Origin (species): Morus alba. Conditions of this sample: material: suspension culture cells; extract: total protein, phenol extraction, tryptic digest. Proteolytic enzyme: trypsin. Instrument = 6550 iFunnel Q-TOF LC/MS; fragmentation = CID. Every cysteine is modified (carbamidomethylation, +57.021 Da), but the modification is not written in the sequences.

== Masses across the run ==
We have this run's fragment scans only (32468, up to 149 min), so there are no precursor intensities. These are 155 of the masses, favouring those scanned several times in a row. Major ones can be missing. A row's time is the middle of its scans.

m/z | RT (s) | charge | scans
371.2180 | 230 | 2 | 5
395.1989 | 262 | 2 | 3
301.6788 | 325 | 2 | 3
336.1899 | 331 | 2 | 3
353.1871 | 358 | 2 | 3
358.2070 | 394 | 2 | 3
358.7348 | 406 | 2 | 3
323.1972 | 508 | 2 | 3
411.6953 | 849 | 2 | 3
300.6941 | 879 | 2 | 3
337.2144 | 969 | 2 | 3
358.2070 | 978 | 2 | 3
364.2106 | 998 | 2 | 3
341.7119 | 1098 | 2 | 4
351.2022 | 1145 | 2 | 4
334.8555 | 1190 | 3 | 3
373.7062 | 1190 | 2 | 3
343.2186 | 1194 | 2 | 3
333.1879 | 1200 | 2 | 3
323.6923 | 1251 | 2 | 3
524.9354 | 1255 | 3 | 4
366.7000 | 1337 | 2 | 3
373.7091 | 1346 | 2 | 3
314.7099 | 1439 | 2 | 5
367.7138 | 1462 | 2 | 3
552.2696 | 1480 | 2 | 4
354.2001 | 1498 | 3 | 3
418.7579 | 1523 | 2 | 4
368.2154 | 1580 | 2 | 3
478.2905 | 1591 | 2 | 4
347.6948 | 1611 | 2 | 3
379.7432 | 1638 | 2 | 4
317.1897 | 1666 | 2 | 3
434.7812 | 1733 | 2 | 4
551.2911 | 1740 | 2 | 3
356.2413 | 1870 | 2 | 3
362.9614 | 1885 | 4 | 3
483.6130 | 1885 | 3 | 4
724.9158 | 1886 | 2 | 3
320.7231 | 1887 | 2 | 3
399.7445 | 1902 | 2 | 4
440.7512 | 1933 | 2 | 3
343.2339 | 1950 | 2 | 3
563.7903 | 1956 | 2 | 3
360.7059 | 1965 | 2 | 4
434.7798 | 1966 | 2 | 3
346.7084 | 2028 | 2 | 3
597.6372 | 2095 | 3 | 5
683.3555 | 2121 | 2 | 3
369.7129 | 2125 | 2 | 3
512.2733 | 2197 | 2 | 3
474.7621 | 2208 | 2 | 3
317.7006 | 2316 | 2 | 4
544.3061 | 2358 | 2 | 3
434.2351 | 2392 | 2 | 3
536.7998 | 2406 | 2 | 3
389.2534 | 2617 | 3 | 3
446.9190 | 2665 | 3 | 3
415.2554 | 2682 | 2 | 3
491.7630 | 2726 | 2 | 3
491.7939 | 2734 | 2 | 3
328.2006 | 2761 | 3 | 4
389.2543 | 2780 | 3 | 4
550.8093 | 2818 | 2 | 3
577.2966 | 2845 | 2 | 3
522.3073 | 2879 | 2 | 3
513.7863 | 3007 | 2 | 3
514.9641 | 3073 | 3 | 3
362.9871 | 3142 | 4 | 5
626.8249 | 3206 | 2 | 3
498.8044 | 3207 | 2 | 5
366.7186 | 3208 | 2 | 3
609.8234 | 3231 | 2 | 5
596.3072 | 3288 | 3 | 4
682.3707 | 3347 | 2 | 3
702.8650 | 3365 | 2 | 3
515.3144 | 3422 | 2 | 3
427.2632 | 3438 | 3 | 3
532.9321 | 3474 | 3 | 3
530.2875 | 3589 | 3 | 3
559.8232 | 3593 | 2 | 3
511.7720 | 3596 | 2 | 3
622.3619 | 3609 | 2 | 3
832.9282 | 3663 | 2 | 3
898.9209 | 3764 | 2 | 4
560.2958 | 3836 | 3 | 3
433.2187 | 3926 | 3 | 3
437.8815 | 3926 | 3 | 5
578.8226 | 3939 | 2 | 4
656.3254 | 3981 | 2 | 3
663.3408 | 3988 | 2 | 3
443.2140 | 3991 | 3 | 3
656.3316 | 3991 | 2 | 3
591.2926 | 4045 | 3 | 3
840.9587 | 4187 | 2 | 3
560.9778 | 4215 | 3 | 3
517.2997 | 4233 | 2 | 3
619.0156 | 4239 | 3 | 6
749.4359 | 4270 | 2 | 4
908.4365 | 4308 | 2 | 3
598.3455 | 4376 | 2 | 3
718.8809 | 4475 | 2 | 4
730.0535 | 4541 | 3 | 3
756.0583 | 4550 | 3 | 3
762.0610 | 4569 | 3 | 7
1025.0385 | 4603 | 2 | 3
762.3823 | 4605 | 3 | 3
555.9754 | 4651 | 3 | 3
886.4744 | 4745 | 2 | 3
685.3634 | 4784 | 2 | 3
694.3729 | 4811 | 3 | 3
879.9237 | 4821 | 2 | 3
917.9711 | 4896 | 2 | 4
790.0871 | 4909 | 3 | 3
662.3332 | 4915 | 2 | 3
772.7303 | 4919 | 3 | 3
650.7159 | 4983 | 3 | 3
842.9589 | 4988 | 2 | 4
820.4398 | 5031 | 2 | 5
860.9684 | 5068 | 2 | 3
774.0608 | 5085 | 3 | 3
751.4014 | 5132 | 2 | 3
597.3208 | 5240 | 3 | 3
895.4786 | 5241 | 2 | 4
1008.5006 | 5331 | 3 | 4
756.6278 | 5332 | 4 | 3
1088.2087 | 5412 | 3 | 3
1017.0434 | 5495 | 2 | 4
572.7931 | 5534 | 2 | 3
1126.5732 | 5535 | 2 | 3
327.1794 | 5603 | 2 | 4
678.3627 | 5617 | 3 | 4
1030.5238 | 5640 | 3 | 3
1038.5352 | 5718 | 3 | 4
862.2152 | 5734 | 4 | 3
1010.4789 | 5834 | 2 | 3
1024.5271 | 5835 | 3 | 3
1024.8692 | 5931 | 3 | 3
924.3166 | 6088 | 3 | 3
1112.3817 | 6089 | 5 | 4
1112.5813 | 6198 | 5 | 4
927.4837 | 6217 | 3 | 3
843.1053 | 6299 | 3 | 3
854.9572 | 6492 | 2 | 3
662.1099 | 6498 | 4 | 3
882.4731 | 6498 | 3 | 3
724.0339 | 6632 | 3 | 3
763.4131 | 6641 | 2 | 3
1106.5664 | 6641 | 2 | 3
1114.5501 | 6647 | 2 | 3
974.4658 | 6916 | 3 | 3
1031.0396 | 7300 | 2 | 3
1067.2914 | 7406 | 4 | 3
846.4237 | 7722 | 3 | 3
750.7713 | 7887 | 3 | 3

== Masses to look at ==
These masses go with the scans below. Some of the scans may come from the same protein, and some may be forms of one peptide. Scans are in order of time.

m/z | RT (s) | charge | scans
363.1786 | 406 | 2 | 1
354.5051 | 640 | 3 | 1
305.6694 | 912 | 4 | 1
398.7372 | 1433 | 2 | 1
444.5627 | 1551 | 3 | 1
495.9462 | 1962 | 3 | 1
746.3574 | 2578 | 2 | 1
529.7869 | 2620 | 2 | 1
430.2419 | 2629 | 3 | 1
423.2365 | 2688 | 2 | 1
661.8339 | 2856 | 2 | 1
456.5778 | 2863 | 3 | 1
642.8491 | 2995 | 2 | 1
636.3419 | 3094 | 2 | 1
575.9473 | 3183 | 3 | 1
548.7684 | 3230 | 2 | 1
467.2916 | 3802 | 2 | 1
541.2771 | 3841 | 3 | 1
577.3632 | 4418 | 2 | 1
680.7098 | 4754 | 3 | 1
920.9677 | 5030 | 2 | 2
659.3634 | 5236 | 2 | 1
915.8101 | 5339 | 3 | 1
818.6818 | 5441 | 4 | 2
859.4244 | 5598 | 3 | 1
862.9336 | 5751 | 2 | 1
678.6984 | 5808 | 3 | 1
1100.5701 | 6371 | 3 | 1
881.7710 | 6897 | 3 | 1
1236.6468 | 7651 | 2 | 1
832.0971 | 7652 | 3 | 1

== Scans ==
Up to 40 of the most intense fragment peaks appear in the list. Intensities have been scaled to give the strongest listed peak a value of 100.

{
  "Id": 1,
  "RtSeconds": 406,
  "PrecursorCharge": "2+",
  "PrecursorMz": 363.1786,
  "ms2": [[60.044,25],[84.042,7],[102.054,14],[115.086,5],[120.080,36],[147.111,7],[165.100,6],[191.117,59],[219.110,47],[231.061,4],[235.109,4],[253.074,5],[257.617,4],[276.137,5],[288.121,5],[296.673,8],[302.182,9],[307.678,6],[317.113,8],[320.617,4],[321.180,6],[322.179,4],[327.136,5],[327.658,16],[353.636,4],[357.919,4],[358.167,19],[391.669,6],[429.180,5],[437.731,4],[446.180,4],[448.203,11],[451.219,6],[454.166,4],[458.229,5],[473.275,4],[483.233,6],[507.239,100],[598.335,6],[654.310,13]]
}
Explained peaks: 147.111 = y(1) +K, 321.180 = y(3) +SS, 507.239 = y(5) +GE, 654.310 = y(6) +F, 327.658 = y(6)^2, 219.110 = b(2) +AF, 276.137 = b(3) +G, 191.117 = a(2), 60.044 = Imm-S, 102.054 = Imm-E, 120.080 = Imm-F
Matches:
- AFGESSK (confidence 90%)
Source protein: Glutathione S-transferase (L484_021055, W9RBX4, Morus notabilis)

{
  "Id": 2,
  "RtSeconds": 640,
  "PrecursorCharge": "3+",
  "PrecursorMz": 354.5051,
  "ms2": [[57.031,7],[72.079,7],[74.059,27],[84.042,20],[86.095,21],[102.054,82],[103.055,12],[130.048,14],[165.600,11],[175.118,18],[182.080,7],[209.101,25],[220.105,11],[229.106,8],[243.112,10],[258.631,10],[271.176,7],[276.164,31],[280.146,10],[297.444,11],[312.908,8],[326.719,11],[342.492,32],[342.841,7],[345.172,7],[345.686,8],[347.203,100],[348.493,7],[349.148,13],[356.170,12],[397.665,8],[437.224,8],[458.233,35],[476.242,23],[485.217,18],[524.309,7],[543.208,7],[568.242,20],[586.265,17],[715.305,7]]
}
Explained peaks: 175.118 = y(1) +R, 276.164 = y(2) +T, 347.203 = y(3) +A, 476.242 = y(4) +E, 209.101 = b(2) +AH, 356.170 = b(3) +F, 485.217 = b(4) +E, 243.112 = b(4)^2, 586.265 = b(5) +T, 715.305 = b(6) +E, 458.233 = y(4)-18, 280.146 = y(5)-18^2, 568.242 = b(5)-18, 349.148 = b(6)-18^2, 74.059 = Imm-T, 102.054 = Imm-E, 103.055 = Imm-E iso1
Matches:
- AHFETEATR (confidence 99%)
Source protein: Eukaryotic peptide chain release factor GTP-binding subunit (L484_022727, W9SCB4, Morus notabilis)

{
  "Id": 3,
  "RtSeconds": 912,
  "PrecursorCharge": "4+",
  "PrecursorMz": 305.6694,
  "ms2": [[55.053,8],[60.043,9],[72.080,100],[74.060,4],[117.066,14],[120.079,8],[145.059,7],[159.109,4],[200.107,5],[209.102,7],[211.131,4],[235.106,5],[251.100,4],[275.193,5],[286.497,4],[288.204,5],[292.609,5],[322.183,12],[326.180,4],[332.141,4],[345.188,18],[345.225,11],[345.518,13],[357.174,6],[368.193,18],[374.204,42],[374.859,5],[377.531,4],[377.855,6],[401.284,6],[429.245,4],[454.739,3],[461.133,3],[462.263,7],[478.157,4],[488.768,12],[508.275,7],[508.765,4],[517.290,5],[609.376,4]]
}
Explained peaks: 288.204 = y(2) +LR, 401.284 = y(3) +I, 609.376 = y(5) +AH, 488.768 = y(8)^2 +TEH, 326.180 = y(8)^3, 517.290 = y(9)^2 +G, 345.188 = y(9)^3, 374.204 = y(10)^3 +S, 429.245 = y(7)-18^2, 508.275 = y(9)-18^2, 508.765 = y(9)-17^2, 117.066 = int(SG-28), 145.059 = int(SG), 209.102 = int(HA), 322.183 = int(AHI), 60.043 = Imm-S, 72.080 = Imm-V, 74.060 = Imm-T
Matches:
- VSGTEHAHILR (confidence 95%)
Source protein: Sucrose synthase (L484_011123, W9QMM2, Morus notabilis)

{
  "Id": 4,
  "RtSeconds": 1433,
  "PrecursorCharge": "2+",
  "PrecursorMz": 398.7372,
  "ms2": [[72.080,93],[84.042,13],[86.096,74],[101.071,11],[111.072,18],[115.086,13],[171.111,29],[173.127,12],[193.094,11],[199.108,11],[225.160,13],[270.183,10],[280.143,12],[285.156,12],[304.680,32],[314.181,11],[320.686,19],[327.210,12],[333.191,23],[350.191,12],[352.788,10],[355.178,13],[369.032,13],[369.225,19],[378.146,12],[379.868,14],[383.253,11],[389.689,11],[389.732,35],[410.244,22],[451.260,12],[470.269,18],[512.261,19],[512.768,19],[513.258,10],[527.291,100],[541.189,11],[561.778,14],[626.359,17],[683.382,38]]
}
Explained peaks: 369.225 = y(3) +PPR, 470.269 = y(4) +T, 527.291 = y(5) +G, 626.359 = y(6) +V, 683.382 = y(7) +G, 171.111 = b(2) +LG, 270.183 = b(3) +V, 304.680 = y(6)-18^2, 333.191 = y(7)-18^2, 410.244 = b(5)-18, 389.732 = precursor-18^2, 199.108 = int(TP), 72.080 = Imm-V, 86.096 = Imm-L/I
Matches:
- LGVGTPPR (confidence 99%)
Source protein: Aspartic proteinase nepenthesin-1 (L484_017553, W9R017, Morus notabilis)

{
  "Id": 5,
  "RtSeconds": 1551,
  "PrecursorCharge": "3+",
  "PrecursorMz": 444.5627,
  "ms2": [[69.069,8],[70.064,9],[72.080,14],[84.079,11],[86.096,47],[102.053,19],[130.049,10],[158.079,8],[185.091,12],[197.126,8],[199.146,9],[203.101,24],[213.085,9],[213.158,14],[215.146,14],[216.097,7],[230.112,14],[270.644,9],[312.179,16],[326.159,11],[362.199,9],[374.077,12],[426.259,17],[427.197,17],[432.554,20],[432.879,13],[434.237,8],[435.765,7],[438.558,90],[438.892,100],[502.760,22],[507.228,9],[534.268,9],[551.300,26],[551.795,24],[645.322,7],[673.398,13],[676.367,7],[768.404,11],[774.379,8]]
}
Explained peaks: 312.179 = y(2) +HR, 427.197 = y(3) +D, 270.644 = y(4)^2 +L, 768.404 = y(6) +VE, 434.237 = y(7)^2 +V, 502.760 = y(8)^2 +H, 551.300 = y(9)^2 +P, 326.159 = y(5)-18^2, 213.085 = b(2)-18, 774.379 = b(7)-18, 203.101 = a(2), 438.558 = precursor-18^3, 438.892 = precursor-17^3, 70.064 = Imm-P, 72.080 = Imm-V, 86.096 = Imm-L/I
Matches:
- ETPHVVELDHR (confidence 99%)
Source protein: Glutaredoxin domain-containing protein (L484_024302, W9QHE7, Morus notabilis)

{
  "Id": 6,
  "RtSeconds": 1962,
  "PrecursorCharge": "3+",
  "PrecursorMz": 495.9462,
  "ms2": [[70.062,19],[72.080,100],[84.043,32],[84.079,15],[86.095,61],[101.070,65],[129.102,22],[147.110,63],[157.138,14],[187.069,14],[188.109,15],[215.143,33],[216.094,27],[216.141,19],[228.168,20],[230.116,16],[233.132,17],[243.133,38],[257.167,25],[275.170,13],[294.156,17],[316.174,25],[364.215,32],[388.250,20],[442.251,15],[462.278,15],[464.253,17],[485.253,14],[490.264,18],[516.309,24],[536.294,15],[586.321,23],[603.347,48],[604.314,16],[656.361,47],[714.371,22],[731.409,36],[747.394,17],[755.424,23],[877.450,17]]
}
Explained peaks: 147.110 = y(1) +K, 275.170 = y(2) +Q, 388.250 = y(3) +I, 516.309 = y(4) +Q, 603.347 = y(5) +S, 731.409 = y(6) +Q, 228.168 = b(2) +VK, 656.361 = b(6), 755.424 = b(7) +V, 442.251 = b(8)^2 +Q, 129.102 = y(1)-18, 586.321 = y(5)-17, 714.371 = y(6)-17, 464.253 = y(8)-18^2, 490.264 = precursor-17^3, 187.069 = int(AD), 216.094 = int(QS), 243.133 = int(EI), 72.080 = Imm-V, 84.043 = Imm-E-18, 84.079 = Imm-K-17, 86.095 = Imm-L/I, 101.070 = Imm-Q
Matches:
- VKEIADVQSQIQK (confidence 99%)
Source protein: 65-kDa microtubule-associated protein 1 (L484_012448, W9R8X5, Morus notabilis)

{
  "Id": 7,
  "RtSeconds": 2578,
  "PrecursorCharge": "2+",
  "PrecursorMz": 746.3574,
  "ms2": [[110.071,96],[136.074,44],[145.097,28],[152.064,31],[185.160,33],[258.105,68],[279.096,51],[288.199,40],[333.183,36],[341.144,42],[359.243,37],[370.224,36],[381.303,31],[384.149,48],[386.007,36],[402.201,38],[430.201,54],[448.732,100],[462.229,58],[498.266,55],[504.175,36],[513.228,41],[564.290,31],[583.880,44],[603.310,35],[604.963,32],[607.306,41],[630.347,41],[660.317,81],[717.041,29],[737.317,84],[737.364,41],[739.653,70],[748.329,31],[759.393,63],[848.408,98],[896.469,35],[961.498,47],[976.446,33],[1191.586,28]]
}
Explained peaks: 359.243 = y(3) +LAR, 630.347 = y(6) +AAE, 759.393 = y(7) +E, 896.469 = y(8) +H, 448.732 = y(8)^2, 498.266 = y(9)^2 +V, 607.306 = y(11)^2 +MS, 279.096 = b(2) +YD, 110.071 = Imm-H, 136.074 = Imm-Y
Matches:
- YDMSVHEAAELAR (confidence 90%)
Source protein: Proteasome subunit beta (L484_005460, W9S0E7, Morus notabilis)

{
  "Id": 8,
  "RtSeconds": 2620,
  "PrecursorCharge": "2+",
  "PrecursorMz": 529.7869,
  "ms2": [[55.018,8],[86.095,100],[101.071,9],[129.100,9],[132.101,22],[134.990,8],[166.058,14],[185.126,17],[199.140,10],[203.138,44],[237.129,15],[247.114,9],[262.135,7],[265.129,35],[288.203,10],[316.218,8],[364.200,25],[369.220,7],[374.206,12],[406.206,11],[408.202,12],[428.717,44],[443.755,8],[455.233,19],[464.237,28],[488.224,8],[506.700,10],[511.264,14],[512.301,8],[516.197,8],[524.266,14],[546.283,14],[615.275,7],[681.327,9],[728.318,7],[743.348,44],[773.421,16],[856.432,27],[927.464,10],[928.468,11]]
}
Explained peaks: 132.101 = y(1) +L, 203.138 = y(2) +A, 316.218 = y(3) +L, 743.348 = b(7), 856.432 = b(8) +L, 428.717 = b(8)^2, 927.464 = b(9) +A, 464.237 = b(9)^2, 185.126 = y(2)-18, 455.233 = b(9)-18^2, 86.095 = Imm-L/I, 101.071 = Imm-Q, 928.468 = b(9) iso1
Matches:
- KGCTPAQLAL (confidence 45%)
Source protein: NADP-dependent oxidoreductase domain-containing protein (L484_021750, W9RWG0, Morus notabilis), if the peptide is right

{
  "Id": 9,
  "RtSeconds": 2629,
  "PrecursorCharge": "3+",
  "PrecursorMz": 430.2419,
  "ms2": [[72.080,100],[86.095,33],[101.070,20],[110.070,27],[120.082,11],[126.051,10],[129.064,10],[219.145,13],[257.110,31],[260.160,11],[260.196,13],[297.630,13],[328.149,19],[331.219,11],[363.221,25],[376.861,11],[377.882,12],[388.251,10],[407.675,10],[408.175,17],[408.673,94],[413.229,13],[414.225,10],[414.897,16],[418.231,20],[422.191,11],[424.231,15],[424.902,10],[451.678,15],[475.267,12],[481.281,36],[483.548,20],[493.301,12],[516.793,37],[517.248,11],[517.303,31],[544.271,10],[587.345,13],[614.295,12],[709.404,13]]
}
Explained peaks: -
Matches: unknown

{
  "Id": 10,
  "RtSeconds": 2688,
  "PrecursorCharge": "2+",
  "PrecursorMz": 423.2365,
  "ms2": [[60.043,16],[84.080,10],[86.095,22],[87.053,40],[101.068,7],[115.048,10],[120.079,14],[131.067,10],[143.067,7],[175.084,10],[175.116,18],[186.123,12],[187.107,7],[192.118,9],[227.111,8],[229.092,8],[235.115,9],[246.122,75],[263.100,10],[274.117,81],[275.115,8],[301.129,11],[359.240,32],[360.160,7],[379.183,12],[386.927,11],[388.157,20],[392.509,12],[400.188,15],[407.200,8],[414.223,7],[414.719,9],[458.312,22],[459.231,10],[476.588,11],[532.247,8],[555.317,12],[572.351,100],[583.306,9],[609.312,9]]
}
Explained peaks: 175.116 = y(1) +R, 359.240 = y(3) +LA, 458.312 = y(4) +V, 572.351 = y(5) +N, 274.117 = b(2) +SW, 388.157 = b(3) +N, 555.317 = y(5)-17, 60.043 = a(1), 246.122 = a(2), 360.160 = a(3), 414.223 = precursor-18^2, 414.719 = precursor-17^2, 301.129 = int(WN), 86.095 = Imm-L/I
Matches:
- SWNVLAR (confidence 95%)
Source protein: Uncharacterized protein (L484_008392, W9SGS5, Morus notabilis)

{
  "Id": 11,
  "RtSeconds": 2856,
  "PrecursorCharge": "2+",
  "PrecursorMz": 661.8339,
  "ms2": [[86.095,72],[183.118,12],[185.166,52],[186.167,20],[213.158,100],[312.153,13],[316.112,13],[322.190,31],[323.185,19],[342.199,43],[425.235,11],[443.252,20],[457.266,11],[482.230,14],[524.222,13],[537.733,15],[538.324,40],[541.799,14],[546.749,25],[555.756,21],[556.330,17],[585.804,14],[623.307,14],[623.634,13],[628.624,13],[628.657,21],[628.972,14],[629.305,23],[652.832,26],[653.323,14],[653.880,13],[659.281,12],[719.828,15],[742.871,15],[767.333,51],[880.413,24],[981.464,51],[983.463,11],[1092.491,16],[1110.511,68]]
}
Explained peaks: 322.190 = y(2) +FR, 767.333 = y(6), 880.413 = y(7) +L, 981.464 = y(8) +T, 1110.511 = y(9) +E, 555.756 = y(9)^2, 213.158 = b(2) +LV, 342.199 = b(3) +E, 443.252 = b(4) +T, 556.330 = b(5) +L, 482.230 = y(8)-18^2, 1092.491 = y(9)-18, 546.749 = y(9)-18^2, 425.235 = b(4)-18, 538.324 = b(5)-18, 983.463 = b(9)-18, 185.166 = a(2), 652.832 = precursor-18^2, 653.323 = precursor-17^2, 86.095 = Imm-L/I
Matches:
- LVETLTDNDFR (confidence 99%)
Source protein: NADP-dependent oxidoreductase domain-containing protein (L484_021750, W9RWG0, Morus notabilis)

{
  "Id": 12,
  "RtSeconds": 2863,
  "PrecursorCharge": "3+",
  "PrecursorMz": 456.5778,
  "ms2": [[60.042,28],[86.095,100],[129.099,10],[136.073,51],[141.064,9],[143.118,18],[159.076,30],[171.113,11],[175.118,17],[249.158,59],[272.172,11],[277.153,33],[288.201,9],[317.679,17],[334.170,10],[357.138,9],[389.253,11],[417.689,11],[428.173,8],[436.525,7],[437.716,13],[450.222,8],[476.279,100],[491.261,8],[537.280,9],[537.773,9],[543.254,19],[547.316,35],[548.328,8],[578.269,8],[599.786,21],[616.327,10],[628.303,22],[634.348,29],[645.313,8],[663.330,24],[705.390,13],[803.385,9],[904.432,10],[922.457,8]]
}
Explained peaks: 175.118 = y(1) +R, 288.201 = y(2) +I, 389.253 = y(3) +T, 476.279 = y(4) +S, 547.316 = y(5) +A, 634.348 = y(6) +S, 317.679 = y(6)^2, 705.390 = y(7) +A, 277.153 = b(2) +YI, 334.170 = b(3) +G, 663.330 = b(6) +LSE, 904.432 = y(9)-17, 537.280 = y(11)-18^2, 537.773 = y(11)-17^2, 803.385 = b(8)-18, 249.158 = a(2), 141.064 = int(AS-18), 143.118 = int(IG-28), 159.076 = int(AS), 171.113 = int(IG), 86.095 = Imm-L/I, 136.073 = Imm-Y
Matches:
- YIGLSEASASTIR (confidence 99%)
Source protein: NADP-dependent oxidoreductase domain-containing protein (L484_021750, W9RWG0, Morus notabilis)

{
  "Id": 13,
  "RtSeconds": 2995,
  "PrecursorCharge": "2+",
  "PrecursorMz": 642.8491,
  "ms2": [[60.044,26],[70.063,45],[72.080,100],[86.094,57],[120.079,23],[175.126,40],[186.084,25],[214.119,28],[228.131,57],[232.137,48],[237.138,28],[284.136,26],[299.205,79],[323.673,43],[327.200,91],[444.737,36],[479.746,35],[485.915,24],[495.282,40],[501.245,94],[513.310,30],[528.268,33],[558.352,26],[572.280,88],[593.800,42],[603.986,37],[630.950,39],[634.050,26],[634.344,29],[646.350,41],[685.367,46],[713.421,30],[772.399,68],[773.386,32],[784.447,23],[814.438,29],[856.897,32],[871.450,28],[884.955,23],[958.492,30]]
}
Explained peaks: 232.137 = y(2) +GR, 501.245 = y(5) +GPD, 572.280 = y(6) +A, 685.367 = y(7) +L, 772.399 = y(8) +S, 871.450 = y(9) +V, 958.492 = y(10) +S, 479.746 = y(10)^2, 228.131 = b(3) +IGG, 327.200 = b(4) +V, 513.310 = b(6) +SV, 713.421 = b(8) +SL, 784.447 = b(9) +A, 299.205 = a(4), 634.344 = precursor-17^2, 214.119 = int(GGV), 60.044 = Imm-S, 70.063 = Imm-P, 72.080 = Imm-V, 86.094 = Imm-L/I
Matches:
- IGGVSVSLAGPDGR (confidence 75%)

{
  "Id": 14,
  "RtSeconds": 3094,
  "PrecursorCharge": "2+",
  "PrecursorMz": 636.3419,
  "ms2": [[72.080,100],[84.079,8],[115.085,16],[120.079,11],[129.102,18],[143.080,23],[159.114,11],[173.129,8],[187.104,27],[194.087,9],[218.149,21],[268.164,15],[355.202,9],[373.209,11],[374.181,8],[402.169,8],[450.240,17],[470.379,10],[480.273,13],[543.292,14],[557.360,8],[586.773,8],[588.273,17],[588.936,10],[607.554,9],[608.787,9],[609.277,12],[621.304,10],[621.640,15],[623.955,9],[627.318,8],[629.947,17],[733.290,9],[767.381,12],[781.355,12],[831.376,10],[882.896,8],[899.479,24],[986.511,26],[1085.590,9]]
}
Explained peaks: 218.149 = y(2) +AK, 899.479 = y(8), 450.240 = y(8)^2, 986.511 = y(9) +S, 1085.590 = y(10) +V, 543.292 = y(10)^2, 187.104 = b(2) +VS, 373.209 = b(4) +VS, 129.102 = y(1)-18, 268.164 = b(3)-18, 355.202 = b(4)-18, 159.114 = a(2), 72.080 = Imm-V, 84.079 = Imm-K-17
Matches:
- VSVSPLNLEDAK (confidence 90%)
Source protein: Ferredoxin--NADP reductase, chloroplastic (L484_026009, W9R7S9, Morus notabilis)

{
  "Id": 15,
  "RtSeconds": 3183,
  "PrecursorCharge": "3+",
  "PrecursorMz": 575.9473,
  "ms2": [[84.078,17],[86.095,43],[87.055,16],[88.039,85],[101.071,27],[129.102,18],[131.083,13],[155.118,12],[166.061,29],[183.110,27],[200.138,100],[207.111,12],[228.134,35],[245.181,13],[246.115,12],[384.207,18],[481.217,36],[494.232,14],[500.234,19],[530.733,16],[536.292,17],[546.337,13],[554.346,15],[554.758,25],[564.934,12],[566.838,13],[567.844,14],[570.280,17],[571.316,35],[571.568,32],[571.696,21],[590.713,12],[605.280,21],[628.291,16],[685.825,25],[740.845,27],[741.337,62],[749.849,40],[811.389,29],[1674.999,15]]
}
Explained peaks: 131.083 = y(2)^2 +NK, 481.217 = y(8)^2, 554.758 = y(9)^2 +F, 685.825 = y(11)^2 +YV, 749.849 = y(12)^2 +Q, 500.234 = y(12)^3, 228.134 = b(2) +NL, 129.102 = y(1)-18, 740.845 = y(12)-18^2, 741.337 = y(12)-17^2, 87.055 = a(1), 200.138 = a(2), 570.280 = precursor-17^3, 86.095 = Imm-L/I, 101.071 = Imm-Q
Matches:
- NLQYVFHEETFGNK (confidence 90%)
Source protein: Glutathione S-transferase (L484_021055, W9RBX4, Morus notabilis)

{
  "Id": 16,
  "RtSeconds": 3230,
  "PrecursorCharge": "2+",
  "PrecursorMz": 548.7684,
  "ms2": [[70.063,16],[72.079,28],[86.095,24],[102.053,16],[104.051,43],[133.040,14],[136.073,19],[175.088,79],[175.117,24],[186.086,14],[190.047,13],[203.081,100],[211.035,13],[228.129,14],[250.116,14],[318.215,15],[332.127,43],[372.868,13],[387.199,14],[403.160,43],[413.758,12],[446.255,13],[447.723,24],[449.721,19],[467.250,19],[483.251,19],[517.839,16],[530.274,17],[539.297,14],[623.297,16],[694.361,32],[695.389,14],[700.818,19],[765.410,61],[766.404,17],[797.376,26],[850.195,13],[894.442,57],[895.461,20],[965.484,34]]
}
Explained peaks: 175.117 = y(1) +R, 694.361 = y(5), 765.410 = y(6) +A, 894.442 = y(7) +E, 447.723 = y(7)^2, 965.484 = y(8) +A, 483.251 = y(8)^2, 203.081 = b(2) +MA, 332.127 = b(3) +E, 403.160 = b(4) +A, 530.274 = y(4)-17, 175.088 = a(2), 72.079 = Imm-V, 86.095 = Imm-L/I, 102.053 = Imm-E, 104.051 = Imm-M
Matches:
- MAEAFCVLR (confidence 95%)
Source protein: Uncharacterized protein (L484_008392, W9SGS5, Morus notabilis)

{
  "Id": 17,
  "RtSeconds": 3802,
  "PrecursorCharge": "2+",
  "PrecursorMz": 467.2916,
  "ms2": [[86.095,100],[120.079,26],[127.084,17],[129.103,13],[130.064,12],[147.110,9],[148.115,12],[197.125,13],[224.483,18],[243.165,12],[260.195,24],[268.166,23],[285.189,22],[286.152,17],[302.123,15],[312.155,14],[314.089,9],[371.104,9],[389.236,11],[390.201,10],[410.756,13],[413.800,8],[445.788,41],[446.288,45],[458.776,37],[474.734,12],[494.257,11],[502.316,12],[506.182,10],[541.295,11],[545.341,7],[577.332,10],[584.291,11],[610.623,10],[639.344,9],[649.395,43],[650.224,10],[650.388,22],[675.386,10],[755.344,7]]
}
Explained peaks: 147.110 = y(1) +K, 260.195 = y(2) +L, 389.236 = y(3) +E, 502.316 = y(4) +L, 649.395 = y(5) +F, 410.756 = y(6)^2 +K[+43.0058], 285.189 = b(2) +LK[+43.0058], 545.341 = b(4) +FL, 129.103 = y(1)-18, 243.165 = y(2)-17, 268.166 = b(2)-17, 458.776 = precursor-17^2, 390.201 = int(FLE), 86.095 = Imm-L/I, 120.079 = Imm-F
Matches:
- LK[+43.0058]FLELK (confidence 85%)
Source protein: Actin-depolymerizing factor 2 (L484_025394, W9RCV0, Morus notabilis)

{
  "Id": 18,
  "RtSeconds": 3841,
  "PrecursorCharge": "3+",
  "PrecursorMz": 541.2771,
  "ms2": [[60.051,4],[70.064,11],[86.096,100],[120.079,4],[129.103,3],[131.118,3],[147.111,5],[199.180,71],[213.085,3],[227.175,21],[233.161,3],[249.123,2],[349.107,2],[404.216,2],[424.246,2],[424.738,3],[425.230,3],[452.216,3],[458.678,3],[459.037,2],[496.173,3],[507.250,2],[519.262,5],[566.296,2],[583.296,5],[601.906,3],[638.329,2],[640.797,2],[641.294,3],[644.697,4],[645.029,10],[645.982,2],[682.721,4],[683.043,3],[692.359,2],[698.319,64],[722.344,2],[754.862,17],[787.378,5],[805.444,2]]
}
Explained peaks: 147.111 = y(1) +K, 787.378 = y(6), 519.262 = y(8)^2 +HI, 583.296 = y(10)^2 +GA, 698.319 = y(12)^2 +DD, 754.862 = y(13)^2 +L, 227.175 = b(2) +LL, 722.344 = b(7), 129.103 = y(1)-18, 199.180 = a(2), 86.096 = Imm-L/I, 120.079 = Imm-F
Matches:
- LLDDGAHIYFCGLK (confidence 90%)
Source protein: Ferredoxin--NADP reductase, chloroplastic (L484_026009, W9R7S9, Morus notabilis)

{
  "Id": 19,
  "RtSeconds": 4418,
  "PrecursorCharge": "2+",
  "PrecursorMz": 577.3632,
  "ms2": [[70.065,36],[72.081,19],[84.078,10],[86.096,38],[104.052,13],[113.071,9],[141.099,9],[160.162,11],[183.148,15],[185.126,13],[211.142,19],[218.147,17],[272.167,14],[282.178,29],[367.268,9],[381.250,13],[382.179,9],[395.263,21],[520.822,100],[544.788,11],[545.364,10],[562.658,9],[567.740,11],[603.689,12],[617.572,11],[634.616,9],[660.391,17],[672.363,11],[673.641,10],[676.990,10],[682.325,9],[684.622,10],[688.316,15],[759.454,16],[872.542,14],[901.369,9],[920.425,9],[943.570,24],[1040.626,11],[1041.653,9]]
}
Explained peaks: -
Matches: no reliable match

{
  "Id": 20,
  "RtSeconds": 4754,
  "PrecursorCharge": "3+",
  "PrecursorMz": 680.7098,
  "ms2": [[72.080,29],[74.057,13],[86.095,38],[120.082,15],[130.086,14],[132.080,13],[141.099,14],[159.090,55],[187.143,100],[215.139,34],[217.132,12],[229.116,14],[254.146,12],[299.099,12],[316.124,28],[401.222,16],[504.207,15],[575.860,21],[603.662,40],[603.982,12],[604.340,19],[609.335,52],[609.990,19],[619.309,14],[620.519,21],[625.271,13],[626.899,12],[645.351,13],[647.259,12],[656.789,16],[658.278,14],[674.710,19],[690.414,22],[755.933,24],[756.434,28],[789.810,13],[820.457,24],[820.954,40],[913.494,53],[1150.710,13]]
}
Explained peaks: 187.143 = y(3)^2 +LLK, 1150.710 = y(10), 575.860 = y(10)^2, 690.414 = y(12)^2 +QT, 755.933 = y(13)^2 +M, 820.457 = y(14)^2 +E, 913.494 = y(15)^2 +W, 609.335 = y(15)^3, 215.139 = b(2) +TL, 401.222 = b(3) +W, 130.086 = y(1)-17, 674.710 = precursor-18^3, 229.116 = int(DL), 72.080 = Imm-V, 86.095 = Imm-L/I, 159.090 = Imm-W, 756.434 = y(13)^2 iso1, 820.954 = y(14)^2 iso1
Matches:
- TLWEMQTPQVIKPDLLK (confidence 90%)
Source protein: 2-C-methyl-D-erythritol 4-phosphate cytidylyltransferase, chloroplastic (MCT, A0A1D8KVV6, Morus alba)

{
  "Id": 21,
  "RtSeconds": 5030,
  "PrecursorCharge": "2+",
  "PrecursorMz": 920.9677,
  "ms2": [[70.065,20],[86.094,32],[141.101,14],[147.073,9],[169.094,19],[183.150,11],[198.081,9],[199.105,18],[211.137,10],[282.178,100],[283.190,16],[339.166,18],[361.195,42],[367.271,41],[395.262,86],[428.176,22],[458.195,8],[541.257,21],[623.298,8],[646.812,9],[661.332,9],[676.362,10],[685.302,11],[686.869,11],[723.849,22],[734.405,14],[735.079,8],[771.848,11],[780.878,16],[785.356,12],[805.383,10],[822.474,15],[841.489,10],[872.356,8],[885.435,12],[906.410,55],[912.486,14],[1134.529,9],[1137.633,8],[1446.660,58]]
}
Explained peaks: 361.195 = y(2) +WR, 623.298 = y(4) +FD, 906.410 = y(7) +PAD, 1134.529 = y(9) +DL, 1446.660 = y(12) +PTN, 723.849 = y(12)^2, 885.435 = y(15)^2 +PIL, 169.094 = b(2) +AP, 282.178 = b(3) +I, 395.262 = b(4) +L, 771.848 = y(13)-17^2, 141.101 = a(2), 367.271 = a(4), 199.105 = int(PT), 428.176 = int(PTND), 541.257 = int(PTNDL), 70.065 = Imm-P, 86.094 = Imm-L/I
Matches:
- APILPTNDLPADFDWR (confidence 99%)
Source protein: Cysteine proteinase 15A (L484_019413, W9S1N3, Morus notabilis)

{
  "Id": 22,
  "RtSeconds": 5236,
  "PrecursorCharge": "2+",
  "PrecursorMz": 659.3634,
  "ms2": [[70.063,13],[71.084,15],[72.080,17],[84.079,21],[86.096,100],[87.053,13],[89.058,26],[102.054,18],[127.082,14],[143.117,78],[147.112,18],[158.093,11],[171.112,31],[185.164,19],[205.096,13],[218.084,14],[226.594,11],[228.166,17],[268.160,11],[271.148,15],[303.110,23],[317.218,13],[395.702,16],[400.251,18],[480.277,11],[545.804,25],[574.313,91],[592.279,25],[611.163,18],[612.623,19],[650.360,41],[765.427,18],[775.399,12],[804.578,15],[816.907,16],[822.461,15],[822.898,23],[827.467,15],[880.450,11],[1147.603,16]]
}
Explained peaks: 147.112 = y(1) +K, 317.218 = y(3) +GI, 480.277 = y(4) +Y, 765.427 = y(6) +WV, 880.450 = y(7) +D, 545.804 = y(9)^2 +PL, 1147.603 = y(10) +G, 574.313 = y(10)^2, 171.112 = b(2) +GI, 143.117 = a(2), 650.360 = precursor-18^2, 70.063 = Imm-P, 72.080 = Imm-V, 86.096 = Imm-L/I
Matches:
- GIGPLDWVYGIK (confidence 99%)
Source protein: non-specific serine/threonine protein kinase (L484_025133, W9RL51, Morus notabilis)

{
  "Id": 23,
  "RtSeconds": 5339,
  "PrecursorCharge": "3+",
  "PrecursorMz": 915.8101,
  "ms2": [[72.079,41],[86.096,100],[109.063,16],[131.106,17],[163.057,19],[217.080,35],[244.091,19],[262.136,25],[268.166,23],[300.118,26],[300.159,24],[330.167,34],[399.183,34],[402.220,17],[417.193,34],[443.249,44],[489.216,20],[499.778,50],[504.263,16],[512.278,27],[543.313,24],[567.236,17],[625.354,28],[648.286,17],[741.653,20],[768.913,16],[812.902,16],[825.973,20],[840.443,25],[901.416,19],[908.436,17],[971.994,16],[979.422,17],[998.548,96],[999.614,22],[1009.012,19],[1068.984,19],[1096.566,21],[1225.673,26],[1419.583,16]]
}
Explained peaks: 262.136 = y(2) +KD, 504.263 = y(4) +EL, 998.548 = y(10), 499.778 = y(10)^2, 1225.673 = y(13) +GGL, 768.913 = y(16)^2 +PDV, 217.080 = b(2) +SE, 330.167 = b(3) +L, 443.249 = b(4) +I, 625.354 = b(6)-18, 244.091 = int(GGE), 268.166 = int(GLP), 300.118 = int(SPD), 399.183 = int(SPDV), 72.079 = Imm-V, 86.096 = Imm-L/I
Matches:
- SELISISYTQSPDVGGLPVALGGELKD (confidence 90%)
Source protein: Uncharacterized protein (L484_023870, W9RTT6, Morus notabilis)

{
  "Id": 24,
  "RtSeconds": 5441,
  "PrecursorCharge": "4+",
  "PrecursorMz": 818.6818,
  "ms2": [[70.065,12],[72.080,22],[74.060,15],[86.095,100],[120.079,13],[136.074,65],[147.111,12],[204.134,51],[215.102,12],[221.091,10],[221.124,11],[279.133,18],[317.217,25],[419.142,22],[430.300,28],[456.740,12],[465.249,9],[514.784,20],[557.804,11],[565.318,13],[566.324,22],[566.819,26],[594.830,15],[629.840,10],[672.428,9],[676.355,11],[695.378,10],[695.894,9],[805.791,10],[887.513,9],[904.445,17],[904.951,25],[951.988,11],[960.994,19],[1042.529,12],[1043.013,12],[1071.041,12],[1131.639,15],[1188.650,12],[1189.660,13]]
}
Explained peaks: 147.111 = y(1) +K, 74.060 = y(1)^2, 204.134 = y(2) +G, 317.217 = y(3) +L, 430.300 = y(4) +L, 672.428 = y(6) +EI, 887.513 = y(8) +TN, 1131.639 = y(10) +PF, 566.324 = y(10)^2, 1188.650 = y(11) +G, 594.830 = y(11)^2, 676.355 = y(12)^2 +Y, 465.249 = b(9)^2, 514.784 = b(10)^2 +V, 565.318 = b(11)^2 +T, 695.378 = b(13)^2 +FL, 904.445 = b(17)^2, 960.994 = b(18)^2 +I, 1042.529 = b(19)^2 +Y, 1071.041 = b(20)^2 +G, 557.804 = y(10)-17^2, 456.740 = b(9)-17^2, 629.840 = b(12)-18^2, 951.988 = b(18)-18^2, 221.091 = int(YG), 419.142 = int(DTSD), 70.065 = Imm-P, 72.080 = Imm-V, 86.095 = Imm-L/I, 120.079 = Imm-F, 136.074 = Imm-Y, 904.951 = b(17)^2 iso1, 1189.660 = y(11) iso1
Matches:
- LIHHAVNSGVTFLDTSDIYGPFTNEILLGK (confidence 90%)
Source protein: NADP-dependent oxidoreductase domain-containing protein (L484_021750, W9RWG0, Morus notabilis)

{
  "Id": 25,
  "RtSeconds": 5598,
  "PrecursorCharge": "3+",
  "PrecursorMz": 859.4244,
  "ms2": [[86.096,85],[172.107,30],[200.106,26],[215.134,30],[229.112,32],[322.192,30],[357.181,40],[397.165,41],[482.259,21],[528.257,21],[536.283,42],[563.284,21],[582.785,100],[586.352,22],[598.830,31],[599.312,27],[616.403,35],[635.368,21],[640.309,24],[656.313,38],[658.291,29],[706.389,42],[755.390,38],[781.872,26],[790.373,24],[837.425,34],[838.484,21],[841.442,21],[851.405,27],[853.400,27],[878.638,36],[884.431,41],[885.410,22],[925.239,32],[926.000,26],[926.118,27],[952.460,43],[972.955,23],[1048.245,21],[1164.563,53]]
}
Explained peaks: 322.192 = y(2) +FR, 536.283 = y(4) +DV, 706.389 = y(6) +GL, 837.425 = y(7) +M, 1164.563 = y(10) +PTE, 582.785 = y(10)^2, 640.309 = y(11)^2 +D, 790.373 = y(14)^2 +QAT, 528.257 = b(5), 656.313 = b(6) +Q, 755.390 = b(7) +V, 884.431 = b(8) +E, 781.872 = y(14)-17^2, 952.460 = y(17)-17^2, 397.165 = b(4)-18, 86.096 = Imm-L/I
Matches:
- ELDGIQVELQATDPTEMGLDVFR (confidence 99%)
Source protein: Actin-depolymerizing factor 2 (L484_025394, W9RCV0, Morus notabilis)

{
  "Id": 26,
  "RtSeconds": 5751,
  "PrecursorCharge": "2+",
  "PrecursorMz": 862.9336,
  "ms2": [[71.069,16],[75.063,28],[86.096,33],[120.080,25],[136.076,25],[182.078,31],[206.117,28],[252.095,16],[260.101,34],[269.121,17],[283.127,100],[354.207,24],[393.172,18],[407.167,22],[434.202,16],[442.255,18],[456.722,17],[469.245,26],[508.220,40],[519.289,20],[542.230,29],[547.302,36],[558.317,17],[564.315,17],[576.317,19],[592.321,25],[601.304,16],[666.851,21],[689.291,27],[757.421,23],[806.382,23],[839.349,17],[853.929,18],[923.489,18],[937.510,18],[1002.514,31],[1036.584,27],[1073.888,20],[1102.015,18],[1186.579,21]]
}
Explained peaks: 182.078 = y(1) +Y, 283.127 = y(2) +T, 542.230 = y(4) +MQ, 689.291 = y(5) +F, 269.121 = b(3) +NGP, 469.245 = b(5) +LS, 937.510 = b(10), 1036.584 = b(11) +V, 393.172 = y(3)-18, 252.095 = b(3)-17, 564.315 = b(6)-18, 853.929 = precursor-18^2, 508.220 = int(FMQT), 86.096 = Imm-L/I, 120.080 = Imm-F, 136.076 = Imm-Y
Matches:
- NGPLSIGINAVFMQTY (confidence 85%)
Source protein: Cysteine proteinase 15A (L484_019413, W9S1N3, Morus notabilis)

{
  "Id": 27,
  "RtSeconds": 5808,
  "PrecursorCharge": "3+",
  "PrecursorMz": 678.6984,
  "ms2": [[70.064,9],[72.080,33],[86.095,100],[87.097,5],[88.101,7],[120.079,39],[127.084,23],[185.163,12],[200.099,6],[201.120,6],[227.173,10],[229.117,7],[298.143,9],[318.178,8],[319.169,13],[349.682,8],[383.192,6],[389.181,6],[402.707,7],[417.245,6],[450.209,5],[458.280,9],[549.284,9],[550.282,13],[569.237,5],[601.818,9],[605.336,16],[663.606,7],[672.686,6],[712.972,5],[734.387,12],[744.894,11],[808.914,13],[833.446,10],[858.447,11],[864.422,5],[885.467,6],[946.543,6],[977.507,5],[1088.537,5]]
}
Explained peaks: 458.280 = y(4), 605.336 = y(5) +F, 734.387 = y(6) +E, 833.446 = y(7) +V, 946.543 = y(8) +L, 1088.537 = b(11), 672.686 = precursor-18^3, 229.117 = int(DI), 70.064 = Imm-P, 72.080 = Imm-V, 86.095 = Imm-L/I, 120.079 = Imm-F
Matches:
- LPVAGYAMDIGLVEFSPVR (confidence 90%)
Source protein: Uncharacterized protein (L484_008392, W9SGS5, Morus notabilis)

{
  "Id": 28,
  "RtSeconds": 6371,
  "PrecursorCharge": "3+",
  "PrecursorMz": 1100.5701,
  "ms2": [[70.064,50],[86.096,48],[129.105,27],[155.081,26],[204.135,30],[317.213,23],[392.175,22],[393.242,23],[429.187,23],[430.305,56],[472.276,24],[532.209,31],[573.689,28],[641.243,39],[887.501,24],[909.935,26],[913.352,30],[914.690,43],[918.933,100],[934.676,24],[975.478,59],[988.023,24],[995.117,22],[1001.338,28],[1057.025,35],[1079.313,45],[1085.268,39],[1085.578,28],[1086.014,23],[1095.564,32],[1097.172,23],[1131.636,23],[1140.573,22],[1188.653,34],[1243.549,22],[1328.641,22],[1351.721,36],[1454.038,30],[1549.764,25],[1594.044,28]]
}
Explained peaks: -
Matches: unknown

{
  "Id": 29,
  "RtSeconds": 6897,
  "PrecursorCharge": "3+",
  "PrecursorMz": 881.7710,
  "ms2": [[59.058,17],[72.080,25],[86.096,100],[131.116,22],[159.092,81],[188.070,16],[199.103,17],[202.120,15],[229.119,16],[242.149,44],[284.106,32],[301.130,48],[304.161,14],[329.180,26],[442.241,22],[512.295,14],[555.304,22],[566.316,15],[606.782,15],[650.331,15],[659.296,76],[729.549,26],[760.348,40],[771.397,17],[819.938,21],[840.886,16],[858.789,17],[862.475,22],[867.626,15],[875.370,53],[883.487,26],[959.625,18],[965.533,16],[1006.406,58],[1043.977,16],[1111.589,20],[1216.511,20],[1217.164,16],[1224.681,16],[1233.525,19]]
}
Explained peaks: -
Matches: none found

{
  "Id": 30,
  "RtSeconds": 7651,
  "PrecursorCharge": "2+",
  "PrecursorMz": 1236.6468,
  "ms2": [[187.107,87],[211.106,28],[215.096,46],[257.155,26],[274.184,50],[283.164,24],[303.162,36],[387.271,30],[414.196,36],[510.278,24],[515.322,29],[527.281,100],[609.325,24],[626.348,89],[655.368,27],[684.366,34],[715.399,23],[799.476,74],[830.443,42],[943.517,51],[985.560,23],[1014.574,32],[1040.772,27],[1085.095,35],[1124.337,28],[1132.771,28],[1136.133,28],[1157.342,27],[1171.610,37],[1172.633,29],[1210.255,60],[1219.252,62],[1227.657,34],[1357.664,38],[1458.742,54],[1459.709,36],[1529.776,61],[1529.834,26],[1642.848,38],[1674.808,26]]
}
Explained peaks: 274.184 = y(2) +VR, 387.271 = y(3) +I, 515.322 = y(4) +Q, 799.476 = y(7) +ING, 985.560 = y(8) +W, 1171.610 = y(10) +GE, 1357.664 = y(12) +DA, 1458.742 = y(13) +T, 1529.776 = y(14) +A, 1642.848 = y(15) +L, 414.196 = b(4), 527.281 = b(5) +L, 626.348 = b(6) +V, 830.443 = b(8) +GF, 943.517 = b(9) +L, 1014.574 = b(10) +A, 1085.095 = y(20)-18^2, 609.325 = b(6)-17, 187.107 = a(2), 1227.657 = precursor-18^2
Matches:
- DVAQLVGFLATDAGEWINGQIVR (confidence 99%)
Source protein: fructose-bisphosphate aldolase (L484_022958, W9RFS1, Morus notabilis)

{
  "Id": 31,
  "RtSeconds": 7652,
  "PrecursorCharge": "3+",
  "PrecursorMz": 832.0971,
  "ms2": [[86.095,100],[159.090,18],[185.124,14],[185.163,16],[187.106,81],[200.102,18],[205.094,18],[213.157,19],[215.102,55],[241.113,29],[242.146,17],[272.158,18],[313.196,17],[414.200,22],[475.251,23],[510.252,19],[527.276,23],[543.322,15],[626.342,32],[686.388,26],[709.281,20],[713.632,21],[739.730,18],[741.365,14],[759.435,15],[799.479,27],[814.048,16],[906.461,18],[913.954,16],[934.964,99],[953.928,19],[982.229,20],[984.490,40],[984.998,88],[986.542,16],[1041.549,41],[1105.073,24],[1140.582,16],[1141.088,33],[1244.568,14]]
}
Explained peaks: 686.388 = y(6), 799.479 = y(7) +I, 906.461 = y(16)^2, 934.964 = y(17)^2 +G, 984.490 = y(18)^2 +V, 1105.073 = y(20)^2 +QL, 1140.582 = y(21)^2 +A, 215.102 = b(2) +DV, 414.200 = b(4) +AQ, 527.276 = b(5) +L, 626.342 = b(6) +V, 510.252 = b(5)-17, 187.106 = a(2), 200.102 = int(AQ), 205.094 = int(GF), 86.095 = Imm-L/I, 159.090 = Imm-W, 984.998 = y(18)^2 iso1, 1141.088 = y(21)^2 iso1
Matches:
- DVAQLVGFLATDAGEWINGQIVR with a sodium ion in place of a proton (+21.982 Da) (unlocalised) (confidence 40%)
Source protein: fructose-bisphosphate aldolase (L484_022958, W9RFS1, Morus notabilis), if the peptide is right

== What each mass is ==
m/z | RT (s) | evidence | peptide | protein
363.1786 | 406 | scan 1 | AFGESSK | Glutathione S-transferase (W9RBX4)
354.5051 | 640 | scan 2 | AHFETEATR | Eukaryotic peptide chain release factor GTP-binding subunit (W9SCB4)
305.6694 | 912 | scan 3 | VSGTEHAHILR | Sucrose synthase (W9QMM2)
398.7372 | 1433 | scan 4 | LGVGTPPR | Aspartic proteinase nepenthesin-1 (W9R017)
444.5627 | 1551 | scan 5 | ETPHVVELDHR | Glutaredoxin domain-containing protein (W9QHE7)
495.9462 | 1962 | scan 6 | VKEIADVQSQIQK | 65-kDa microtubule-associated protein 1 (W9R8X5)
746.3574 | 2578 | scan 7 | YDMSVHEAAELAR | Proteasome subunit beta (W9S0E7)
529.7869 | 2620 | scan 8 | KGCTPAQLAL (only a guess) | NADP-dependent oxidoreductase domain-containing protein (W9RWG0), if the peptide is right
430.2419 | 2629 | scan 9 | unlabelled | -
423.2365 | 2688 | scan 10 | SWNVLAR | Uncharacterized protein (W9SGS5)
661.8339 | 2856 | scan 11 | LVETLTDNDFR | NADP-dependent oxidoreductase domain-containing protein (W9RWG0)
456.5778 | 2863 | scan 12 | YIGLSEASASTIR | NADP-dependent oxidoreductase domain-containing protein (W9RWG0)
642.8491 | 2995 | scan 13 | IGGVSVSLAGPDGR (uncertain) | -
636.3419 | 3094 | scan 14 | VSVSPLNLEDAK | Ferredoxin--NADP reductase, chloroplastic (W9R7S9)
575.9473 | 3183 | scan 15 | NLQYVFHEETFGNK | Glutathione S-transferase (W9RBX4)
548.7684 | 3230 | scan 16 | MAEAFCVLR | Uncharacterized protein (W9SGS5)
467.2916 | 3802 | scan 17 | LK[+43.0058]FLELK | Actin-depolymerizing factor 2 (W9RCV0)
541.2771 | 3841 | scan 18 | LLDDGAHIYFCGLK | Ferredoxin--NADP reductase, chloroplastic (W9R7S9)
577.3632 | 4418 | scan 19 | unlabelled | -
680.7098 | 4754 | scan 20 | TLWEMQTPQVIKPDLLK | MCT
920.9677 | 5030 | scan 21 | APILPTNDLPADFDWR | Cysteine proteinase 15A (W9S1N3)
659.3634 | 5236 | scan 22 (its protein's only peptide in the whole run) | GIGPLDWVYGIK | non-specific serine/threonine protein kinase (W9RL51) (rests on one peptide)
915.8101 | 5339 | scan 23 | SELISISYTQSPDVGGLPVALGGELKD | Uncharacterized protein (W9RTT6)
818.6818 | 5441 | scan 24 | LIHHAVNSGVTFLDTSDIYGPFTNEILLGK | NADP-dependent oxidoreductase domain-containing protein (W9RWG0)
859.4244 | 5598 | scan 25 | ELDGIQVELQATDPTEMGLDVFR | Actin-depolymerizing factor 2 (W9RCV0)
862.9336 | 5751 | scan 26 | NGPLSIGINAVFMQTY | Cysteine proteinase 15A (W9S1N3)
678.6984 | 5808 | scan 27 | LPVAGYAMDIGLVEFSPVR | Uncharacterized protein (W9SGS5)
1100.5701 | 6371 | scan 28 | unlabelled | -
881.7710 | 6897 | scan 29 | unlabelled | -
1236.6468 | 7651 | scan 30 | DVAQLVGFLATDAGEWINGQIVR | fructose-bisphosphate aldolase (W9RFS1)
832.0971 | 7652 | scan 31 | DVAQLVGFLATDAGEWINGQIVR, carrying a sodium ion in place of a proton (+21.982 Da) at an undetermined site (only a guess) | fructose-bisphosphate aldolase (W9RFS1), if the peptide is right

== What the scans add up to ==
- Scans 1 and 15: 2 peptides of Glutathione S-transferase (L484_021055, W9RBX4, Morus notabilis). These scans cover residues 28-41 and 141-147 of its 232 residues.
- Scans 10, 16 and 27: 3 peptides of Uncharacterized protein (L484_008392, W9SGS5, Morus notabilis). These scans cover residues 26-32, 144-152 and 156-174 of its 187 residues.
- Scans 11, 12 and 24: 3 peptides of NADP-dependent oxidoreductase domain-containing protein (L484_021750, W9RWG0, Morus notabilis). These scans cover residues 42-71, 180-192 and 246-256 of its 369 residues. Scan 8 may belong here too.
- Scans 14 and 18: 2 peptides of Ferredoxin--NADP reductase, chloroplastic (L484_026009, W9R7S9, Morus notabilis). These scans cover residues 87-98 and 341-354 of its 393 residues.
- Scans 17 and 25: 2 peptides of Actin-depolymerizing factor 2 (L484_025394, W9RCV0, Morus notabilis). These scans cover residues 36-42 and 133-155 of its 159 residues.
- Scans 21 and 26: 2 peptides of Cysteine proteinase 15A (L484_019413, W9S1N3, Morus notabilis). These scans cover residues 127-142 and 270-285 of its 372 residues.